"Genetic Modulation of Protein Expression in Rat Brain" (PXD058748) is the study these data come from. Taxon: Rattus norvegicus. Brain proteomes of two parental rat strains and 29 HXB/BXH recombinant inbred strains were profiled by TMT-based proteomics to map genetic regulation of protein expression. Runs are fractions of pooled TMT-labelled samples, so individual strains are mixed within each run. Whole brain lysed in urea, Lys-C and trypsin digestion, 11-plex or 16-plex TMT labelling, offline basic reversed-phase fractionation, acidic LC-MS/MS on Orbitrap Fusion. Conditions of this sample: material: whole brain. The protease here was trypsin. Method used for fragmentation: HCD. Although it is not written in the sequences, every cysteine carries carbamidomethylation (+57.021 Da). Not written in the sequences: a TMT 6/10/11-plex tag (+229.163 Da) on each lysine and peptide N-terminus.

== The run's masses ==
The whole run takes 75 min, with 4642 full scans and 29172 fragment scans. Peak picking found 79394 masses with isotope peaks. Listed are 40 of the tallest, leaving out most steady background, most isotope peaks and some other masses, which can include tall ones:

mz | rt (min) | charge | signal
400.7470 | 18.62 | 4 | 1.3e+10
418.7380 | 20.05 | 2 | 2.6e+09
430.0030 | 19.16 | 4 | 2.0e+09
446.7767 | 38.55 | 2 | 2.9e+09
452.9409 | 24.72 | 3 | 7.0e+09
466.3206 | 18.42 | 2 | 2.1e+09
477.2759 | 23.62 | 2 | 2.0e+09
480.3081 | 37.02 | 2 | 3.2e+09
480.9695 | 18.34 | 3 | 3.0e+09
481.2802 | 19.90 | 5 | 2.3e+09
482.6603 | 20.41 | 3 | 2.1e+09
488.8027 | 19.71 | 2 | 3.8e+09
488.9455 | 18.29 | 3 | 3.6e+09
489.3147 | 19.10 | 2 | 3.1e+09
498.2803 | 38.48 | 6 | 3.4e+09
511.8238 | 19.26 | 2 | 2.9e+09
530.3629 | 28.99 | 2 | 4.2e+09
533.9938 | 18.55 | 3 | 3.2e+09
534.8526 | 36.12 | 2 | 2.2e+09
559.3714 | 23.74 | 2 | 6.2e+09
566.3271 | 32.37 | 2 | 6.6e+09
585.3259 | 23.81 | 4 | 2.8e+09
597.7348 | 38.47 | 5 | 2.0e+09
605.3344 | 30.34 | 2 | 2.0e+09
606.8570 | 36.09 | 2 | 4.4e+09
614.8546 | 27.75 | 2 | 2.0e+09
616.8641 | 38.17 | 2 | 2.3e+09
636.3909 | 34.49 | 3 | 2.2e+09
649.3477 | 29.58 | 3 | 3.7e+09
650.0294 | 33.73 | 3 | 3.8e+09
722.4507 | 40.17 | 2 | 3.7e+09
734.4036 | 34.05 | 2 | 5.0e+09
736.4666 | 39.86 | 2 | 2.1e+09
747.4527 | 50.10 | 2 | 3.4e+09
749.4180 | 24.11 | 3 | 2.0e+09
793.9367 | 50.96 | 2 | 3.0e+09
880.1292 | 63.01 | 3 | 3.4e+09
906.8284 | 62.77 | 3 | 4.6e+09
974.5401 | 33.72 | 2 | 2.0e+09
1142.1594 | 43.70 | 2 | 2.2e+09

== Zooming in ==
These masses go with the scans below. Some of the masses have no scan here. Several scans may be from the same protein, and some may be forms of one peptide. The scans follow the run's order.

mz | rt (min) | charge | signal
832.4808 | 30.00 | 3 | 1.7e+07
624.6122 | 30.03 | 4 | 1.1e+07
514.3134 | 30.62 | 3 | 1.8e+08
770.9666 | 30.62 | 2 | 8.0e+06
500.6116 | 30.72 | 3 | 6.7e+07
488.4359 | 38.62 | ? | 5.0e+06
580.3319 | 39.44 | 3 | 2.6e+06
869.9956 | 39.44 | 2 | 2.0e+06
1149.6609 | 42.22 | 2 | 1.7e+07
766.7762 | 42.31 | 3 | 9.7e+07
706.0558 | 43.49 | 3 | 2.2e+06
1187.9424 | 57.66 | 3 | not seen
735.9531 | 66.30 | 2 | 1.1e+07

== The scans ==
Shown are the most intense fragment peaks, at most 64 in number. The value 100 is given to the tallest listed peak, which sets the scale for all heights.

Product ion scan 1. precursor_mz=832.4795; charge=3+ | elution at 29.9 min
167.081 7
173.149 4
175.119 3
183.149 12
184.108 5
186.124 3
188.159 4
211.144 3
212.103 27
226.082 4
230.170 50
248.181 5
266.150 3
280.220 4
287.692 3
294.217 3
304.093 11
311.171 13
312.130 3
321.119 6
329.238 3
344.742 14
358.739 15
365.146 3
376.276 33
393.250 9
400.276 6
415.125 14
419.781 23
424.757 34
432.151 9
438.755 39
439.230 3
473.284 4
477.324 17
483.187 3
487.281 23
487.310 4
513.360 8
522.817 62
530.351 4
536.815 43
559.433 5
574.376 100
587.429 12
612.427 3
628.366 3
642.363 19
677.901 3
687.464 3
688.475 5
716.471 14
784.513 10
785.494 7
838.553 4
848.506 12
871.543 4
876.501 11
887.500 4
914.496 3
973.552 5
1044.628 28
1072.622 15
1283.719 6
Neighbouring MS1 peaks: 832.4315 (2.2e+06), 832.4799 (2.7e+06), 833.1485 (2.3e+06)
Ions assigned:
y1 +K: 376.276
y2 +T: 477.324
y3 +P: 574.376
y3^2+: 287.692
y4 +I: 687.464
y5 +P: 784.513
y6 +S: 871.543
b1 +K: 587.429
b1^2+: 294.217
b2 +E: 716.471
b2^2+: 358.739
b3 +C: 876.501
b3^2+: 438.755
b4 +P: 973.552
b4^2+: 487.281
b5 +V: 1072.622
b5^2+: 536.815
b7 +PN: 1283.719
b7^2+: 642.363
a1: 559.433
a2: 688.475
a3: 848.506
a5: 1044.628
PI-CO internal: 183.149
PN-CO internal: 184.108
PI internal: 211.144
PN internal: 212.103
VPN internal: 311.171
PNVQ internal: 439.230
cleaved tag: 230.170
Suggested sequence: KECPVPNVQNSPIPTK
P(correct): 99%
Alternatives: nothing close
From: AP2-associated protein kinase 1 (Aak1, P0C1X8)

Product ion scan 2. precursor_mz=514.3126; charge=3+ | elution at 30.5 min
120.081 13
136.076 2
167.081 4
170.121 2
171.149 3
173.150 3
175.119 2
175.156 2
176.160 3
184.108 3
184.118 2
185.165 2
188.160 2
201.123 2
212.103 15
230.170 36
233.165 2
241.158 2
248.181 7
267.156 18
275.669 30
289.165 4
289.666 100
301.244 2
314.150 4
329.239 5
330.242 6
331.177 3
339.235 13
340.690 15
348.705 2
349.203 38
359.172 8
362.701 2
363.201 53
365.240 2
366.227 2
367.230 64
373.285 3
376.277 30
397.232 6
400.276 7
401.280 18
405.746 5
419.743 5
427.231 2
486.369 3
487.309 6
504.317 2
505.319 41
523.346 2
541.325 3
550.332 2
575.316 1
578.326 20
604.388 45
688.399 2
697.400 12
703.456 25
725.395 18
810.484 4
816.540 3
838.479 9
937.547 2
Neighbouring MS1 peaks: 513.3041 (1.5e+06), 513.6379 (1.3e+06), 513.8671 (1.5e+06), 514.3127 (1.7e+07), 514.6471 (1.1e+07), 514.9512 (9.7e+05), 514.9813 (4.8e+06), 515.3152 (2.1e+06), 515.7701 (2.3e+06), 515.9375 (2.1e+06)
Ions assigned:
y1 +K: 376.277
y2 +E: 505.319
y3 +V: 604.388
y4 +V: 703.456
y5 +L: 816.540
b1 +H: 367.230
b1^2+: 184.118
b3 +PN: 578.326
b3^2+: 289.666
b4 +F: 725.395
b4^2+: 363.201
b5 +L: 838.479
b5^2+: 419.743
b6 +V: 937.547
y2-H2O: 487.309
a1: 339.235
a3: 550.332
a4: 697.400
a5: 810.484
PN-CO internal: 184.108
PN internal: 212.103
PNF internal: 359.172
immonium F: 120.081
cleaved tag: 230.170
Suggested sequence: HPNFLVVEK
P(correct): 99%
Alternatives: nothing close
From: V-type proton ATPase subunit F (Atp6v1f, P50408)

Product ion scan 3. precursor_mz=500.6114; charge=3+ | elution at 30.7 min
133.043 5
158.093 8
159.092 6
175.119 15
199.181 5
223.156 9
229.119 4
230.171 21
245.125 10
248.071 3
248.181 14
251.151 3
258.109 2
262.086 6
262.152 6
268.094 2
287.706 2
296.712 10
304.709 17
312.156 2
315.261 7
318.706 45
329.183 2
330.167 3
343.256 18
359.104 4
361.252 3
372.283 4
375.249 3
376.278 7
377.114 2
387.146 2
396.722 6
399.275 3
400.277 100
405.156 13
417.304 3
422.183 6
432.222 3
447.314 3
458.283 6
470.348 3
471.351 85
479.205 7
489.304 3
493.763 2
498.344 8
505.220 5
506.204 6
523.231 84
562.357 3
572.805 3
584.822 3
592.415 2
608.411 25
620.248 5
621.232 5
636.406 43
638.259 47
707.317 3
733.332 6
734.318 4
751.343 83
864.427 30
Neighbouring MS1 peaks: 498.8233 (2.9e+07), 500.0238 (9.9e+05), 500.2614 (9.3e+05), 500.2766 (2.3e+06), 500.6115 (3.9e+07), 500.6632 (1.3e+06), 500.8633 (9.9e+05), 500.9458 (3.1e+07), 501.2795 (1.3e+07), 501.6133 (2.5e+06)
Ions assigned:
y1 +R: 175.119
y2 +S: 262.152
y3 +C: 422.183
y4 +T: 523.231
y5 +D: 638.259
y6 +L: 751.343
y7 +I: 864.427
b1 +L: 343.256
b2 +G: 400.277
b4 +VH: 636.406
b4^2+: 318.706
b5^2+ +I: 375.249
b7^2+ +LD: 489.304
y1-NH3: 158.093
y2-NH3: 245.125
y3-NH3: 405.156
y4-H2O: 505.220
y4-NH3: 506.204
y5-H2O: 620.248
y5-NH3: 621.232
y6-H2O: 733.332
y6-NH3: 734.318
a1: 315.261
a2: 372.283
a3: 471.351
a4: 608.411
HI-CO internal: 223.156
LD internal: 229.119
CS internal: 248.071
HI internal: 251.151
TC internal: 262.086
LDT-H2O internal: 312.156
LDT internal: 330.167
DTC-H2O internal: 359.104
DTC internal: 377.114
immonium C(cam): 133.043
cleaved tag: 230.171
Suggested sequence: LGVHILDTCSR
P(correct): 99%
Alternatives: nothing close
From: Metabotropic glutamate receptor 3 (Grm3, P31422)

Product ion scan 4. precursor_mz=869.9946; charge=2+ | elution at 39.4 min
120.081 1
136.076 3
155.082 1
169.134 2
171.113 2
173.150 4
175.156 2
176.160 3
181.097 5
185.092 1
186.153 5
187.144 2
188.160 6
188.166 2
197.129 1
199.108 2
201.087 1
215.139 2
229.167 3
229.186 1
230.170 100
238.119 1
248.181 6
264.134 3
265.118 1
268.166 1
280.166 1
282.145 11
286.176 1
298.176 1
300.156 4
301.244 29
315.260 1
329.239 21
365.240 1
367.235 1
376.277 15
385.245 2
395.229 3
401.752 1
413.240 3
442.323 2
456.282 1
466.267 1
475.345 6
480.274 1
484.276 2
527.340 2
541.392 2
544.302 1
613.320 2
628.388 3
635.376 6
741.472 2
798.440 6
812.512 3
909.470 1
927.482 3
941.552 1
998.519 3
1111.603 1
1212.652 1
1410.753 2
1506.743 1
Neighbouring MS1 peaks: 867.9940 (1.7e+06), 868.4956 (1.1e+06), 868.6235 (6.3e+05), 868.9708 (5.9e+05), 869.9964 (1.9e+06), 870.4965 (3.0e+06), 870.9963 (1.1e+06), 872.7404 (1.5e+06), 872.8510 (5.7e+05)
Ions assigned:
y1 +K: 376.277
y2 +V: 475.345
y3 +C: 635.376
y4 +Y: 798.440
y5 +E: 927.482
y6 +A: 998.519
y7 +L: 1111.603
y8 +T: 1212.652
y10 +PT: 1410.753
b1 +V: 329.239
b3 +PT: 527.340
b4 +T: 628.388
b5 +L: 741.472
b6 +A: 812.512
b7 +E: 941.552
y5-H2O: 909.470
a1: 301.244
TLA-H2O internal: 268.166
PTT-H2O internal: 282.145
TLA internal: 286.176
PTT internal: 300.156
PTTL internal: 413.240
PTTLA internal: 484.276
PTTLAE internal: 613.320
immonium Y: 136.076
cleaved tag: 230.170
Suggested sequence: VPTTLAEYCVK
P(correct): 99%
Alternatives: nothing close
From: Cell division cycle 34, ubiqiutin conjugating enzyme (Cdc34, D4A453)

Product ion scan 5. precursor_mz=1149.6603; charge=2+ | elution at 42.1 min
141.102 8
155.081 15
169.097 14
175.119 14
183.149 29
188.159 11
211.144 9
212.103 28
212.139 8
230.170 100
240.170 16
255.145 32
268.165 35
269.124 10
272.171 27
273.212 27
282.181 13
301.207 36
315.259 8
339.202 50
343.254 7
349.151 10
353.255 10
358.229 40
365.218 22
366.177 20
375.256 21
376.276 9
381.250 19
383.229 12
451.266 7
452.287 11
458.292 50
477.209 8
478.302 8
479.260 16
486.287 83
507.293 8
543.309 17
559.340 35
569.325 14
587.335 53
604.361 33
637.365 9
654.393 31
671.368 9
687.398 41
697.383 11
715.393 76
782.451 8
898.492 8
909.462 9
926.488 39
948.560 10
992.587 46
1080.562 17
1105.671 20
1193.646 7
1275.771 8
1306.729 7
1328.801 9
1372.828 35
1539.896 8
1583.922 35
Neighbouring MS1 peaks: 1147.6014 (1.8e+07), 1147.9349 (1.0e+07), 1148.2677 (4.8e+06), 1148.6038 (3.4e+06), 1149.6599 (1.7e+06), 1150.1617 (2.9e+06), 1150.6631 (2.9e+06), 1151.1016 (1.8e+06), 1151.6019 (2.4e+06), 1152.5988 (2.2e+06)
Ions assigned:
y1 +R: 175.119
y2 +P: 272.171
y6: 654.393
y7 +Q: 782.451
y9 +PI: 992.587
y10 +L: 1105.671
y12 +GI: 1275.771
y13 +P: 1372.828
y15 +PN: 1583.922
b1 +A: 301.207
b2 +G: 358.229
b3 +Q: 486.287
b4 +T: 587.335
b5 +Q: 715.393
b7 +PN: 926.488
b9 +PG: 1080.562
b10 +I: 1193.646
b11 +L: 1306.729
y2-NH3: 255.145
y6-NH3: 637.365
b4-H2O: 569.325
b5-H2O: 697.383
b7-NH3: 909.462
a1: 273.212
a3: 458.292
a4: 559.340
a5: 687.398
a7: 898.492
PA-CO internal: 141.102
PG internal: 155.081
PA internal: 169.097
LP-CO internal: 183.149
LP internal: 211.144
PN internal: 212.103
PGI internal: 268.165
NPG internal: 269.124
PAL internal: 282.181
PIQ internal: 339.202
PNPG internal: 366.177
PGIL internal: 381.250
PALT internal: 383.229
LPIQ internal: 452.287
PGILP internal: 478.302
PNPGI internal: 479.260
PIQPA internal: 507.293
cleaved tag: 230.170
Suggested sequence: AGQTQPNPGILPIQPALTPR
P(correct): 99%
Alternatives: nothing close
From: AP2-associated protein kinase 1 (Aak1, P0C1X8)

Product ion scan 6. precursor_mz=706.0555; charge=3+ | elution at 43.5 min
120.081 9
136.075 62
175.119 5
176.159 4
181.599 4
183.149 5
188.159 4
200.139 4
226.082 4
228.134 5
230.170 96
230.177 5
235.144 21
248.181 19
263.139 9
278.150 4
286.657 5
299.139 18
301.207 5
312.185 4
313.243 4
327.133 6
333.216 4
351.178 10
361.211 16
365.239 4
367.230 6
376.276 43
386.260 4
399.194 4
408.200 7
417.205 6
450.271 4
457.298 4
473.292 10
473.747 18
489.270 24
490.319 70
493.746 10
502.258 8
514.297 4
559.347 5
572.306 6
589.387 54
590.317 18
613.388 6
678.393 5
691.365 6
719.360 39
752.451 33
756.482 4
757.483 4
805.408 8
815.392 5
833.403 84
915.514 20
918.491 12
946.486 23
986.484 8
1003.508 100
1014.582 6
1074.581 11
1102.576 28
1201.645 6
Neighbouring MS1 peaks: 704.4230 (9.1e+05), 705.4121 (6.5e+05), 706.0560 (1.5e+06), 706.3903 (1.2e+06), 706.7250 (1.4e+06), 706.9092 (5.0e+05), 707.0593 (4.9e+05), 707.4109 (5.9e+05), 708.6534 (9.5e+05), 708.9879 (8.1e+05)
Ions assigned:
y1 +K: 376.276
y2 +N: 490.319
y3 +V: 589.387
y4 +Y: 752.451
y5 +Y: 915.514
y6 +V: 1014.582
b1 +M: 361.211
b2 +Q: 489.270
b3 +T: 590.317
b4 +E: 719.360
b5 +N: 833.403
b6 +L: 946.486
b7 +G: 1003.508
b8 +V: 1102.576
b9 +V: 1201.645
y2-NH3: 473.292
b3-H2O: 572.306
b5-H2O: 815.392
b7-NH3: 986.484
a1: 333.216
a4: 691.365
a5: 805.408
a6: 918.491
a8: 1074.581
NL-CO internal: 200.139
NL internal: 228.134
VY-CO internal: 235.144
VY internal: 263.139
YY-CO internal: 299.139
YY internal: 327.133
immonium Y: 136.075
cleaved tag: 230.170
Suggested sequence: MQTENLGVVYYVNK
P(correct): 99%
Alternatives: nothing close
From: DnaJ homolog subfamily B member 14 (Dnajb14, A6HW09)

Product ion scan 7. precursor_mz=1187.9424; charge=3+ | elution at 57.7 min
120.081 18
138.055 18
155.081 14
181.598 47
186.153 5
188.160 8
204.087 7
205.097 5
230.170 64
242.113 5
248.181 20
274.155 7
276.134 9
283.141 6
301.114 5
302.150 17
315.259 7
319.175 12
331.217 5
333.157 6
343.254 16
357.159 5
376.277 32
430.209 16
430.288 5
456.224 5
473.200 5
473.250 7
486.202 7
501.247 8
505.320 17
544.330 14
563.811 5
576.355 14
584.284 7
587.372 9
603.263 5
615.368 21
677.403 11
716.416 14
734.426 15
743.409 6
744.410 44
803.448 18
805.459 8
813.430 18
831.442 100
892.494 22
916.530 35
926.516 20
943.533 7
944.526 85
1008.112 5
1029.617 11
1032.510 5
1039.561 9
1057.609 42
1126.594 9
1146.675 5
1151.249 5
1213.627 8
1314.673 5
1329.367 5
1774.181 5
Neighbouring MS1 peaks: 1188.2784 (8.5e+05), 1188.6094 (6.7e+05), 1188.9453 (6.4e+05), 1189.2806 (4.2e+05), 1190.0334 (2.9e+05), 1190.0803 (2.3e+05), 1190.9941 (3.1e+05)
Ions assigned:
y1 +K: 376.277
y2 +E: 505.320
y3 +A: 576.355
y4 +T: 677.403
y5 +G: 734.426
y6 +A: 805.459
y7 +S: 892.494
y8 +F: 1039.561
y9 +S: 1126.594
y10 +S: 1213.627
y11 +T: 1314.673
b1 +L: 343.254
b4 +GGS: 544.330
b5 +A: 615.368
b6 +E: 744.410
b7 +S: 831.442
b8 +L: 944.526
b9 +I: 1057.609
y5-H2O: 716.416
b7-H2O: 813.430
b8-H2O: 926.516
a1: 315.259
a5: 587.372
a7: 803.448
a8: 916.530
a9: 1029.617
PG internal: 155.081
GF internal: 205.097
FQ internal: 276.134
QGD internal: 301.114
PGF internal: 302.150
GFQ internal: 333.157
PGFQ internal: 430.209
PGFQA internal: 501.247
immonium F: 120.081
cleaved tag: 230.170
Suggested sequence: LGGSAESLIPGFQATQGDAFATSSFSAGTAEK
P(correct): 99%
Alternatives: nothing close
From: AP2-associated protein kinase 1 (Aak1, P0C1X8)

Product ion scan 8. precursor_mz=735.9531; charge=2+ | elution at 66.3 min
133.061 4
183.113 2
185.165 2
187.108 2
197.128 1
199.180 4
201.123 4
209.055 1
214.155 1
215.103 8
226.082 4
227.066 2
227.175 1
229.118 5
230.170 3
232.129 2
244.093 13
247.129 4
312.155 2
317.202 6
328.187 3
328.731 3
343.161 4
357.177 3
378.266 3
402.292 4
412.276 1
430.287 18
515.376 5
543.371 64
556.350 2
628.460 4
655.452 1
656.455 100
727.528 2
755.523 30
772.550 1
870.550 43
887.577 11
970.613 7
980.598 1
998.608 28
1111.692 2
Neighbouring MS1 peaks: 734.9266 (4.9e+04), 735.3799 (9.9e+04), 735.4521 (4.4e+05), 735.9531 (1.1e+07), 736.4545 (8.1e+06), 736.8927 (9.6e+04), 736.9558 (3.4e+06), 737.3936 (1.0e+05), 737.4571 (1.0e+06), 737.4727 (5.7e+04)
Ions assigned:
y2 +DL: 247.129
b1 +S: 317.202
b2 +L: 430.287
b3 +L: 543.371
b4 +L: 656.455
b5 +V: 755.523
b6 +D: 870.550
b7 +Q: 998.608
b8 +L: 1111.692
y2-H2O: 229.118
b2-H2O: 412.276
b7-H2O: 980.598
a2: 402.292
a3: 515.376
a4: 628.460
a5: 727.528
a7: 970.613
VD-CO internal: 187.108
LL-CO internal: 199.180
VD internal: 215.103
LL internal: 227.175
DQ internal: 244.093
LVD internal: 328.187
VDQ internal: 343.161
DQL internal: 357.177
cleaved tag: 230.170
Suggested sequence: SLLLVDQLIDL
P(correct): 99%
Alternatives: nothing close
From: AP2-associated protein kinase 1 (Aak1, P0C1X8)

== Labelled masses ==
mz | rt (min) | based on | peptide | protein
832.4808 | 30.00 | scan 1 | KECPVPNVQNSPIPTK | Aak1
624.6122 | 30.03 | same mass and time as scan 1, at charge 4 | KECPVPNVQNSPIPTK | Aak1
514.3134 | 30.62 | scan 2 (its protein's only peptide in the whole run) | HPNFLVVEK | Atp6v1f (rests on one peptide)
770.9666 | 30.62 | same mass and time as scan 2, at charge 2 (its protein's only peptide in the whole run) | HPNFLVVEK | Atp6v1f (rests on one peptide)
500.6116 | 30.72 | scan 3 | LGVHILDTCSR | Grm3
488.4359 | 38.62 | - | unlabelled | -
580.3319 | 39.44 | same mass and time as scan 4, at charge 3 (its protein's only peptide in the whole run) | VPTTLAEYCVK | Cdc34 (rests on one peptide)
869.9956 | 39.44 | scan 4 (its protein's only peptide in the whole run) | VPTTLAEYCVK | Cdc34 (rests on one peptide)
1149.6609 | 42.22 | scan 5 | AGQTQPNPGILPIQPALTPR | Aak1
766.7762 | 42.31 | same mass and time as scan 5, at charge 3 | AGQTQPNPGILPIQPALTPR | Aak1
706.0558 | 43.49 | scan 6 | MQTENLGVVYYVNK | Dnajb14
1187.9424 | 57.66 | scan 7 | LGGSAESLIPGFQATQGDAFATSSFSAGTAEK | Aak1
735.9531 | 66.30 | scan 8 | SLLLVDQLIDL | Aak1

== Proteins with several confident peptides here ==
- Scans 1, 5, 7 and 8: 4 peptides of AP2-associated protein kinase 1 (Aak1, P0C1X8). These scans cover residues 316-331, 371-390, 729-760 and 952-962 of its 962 residues.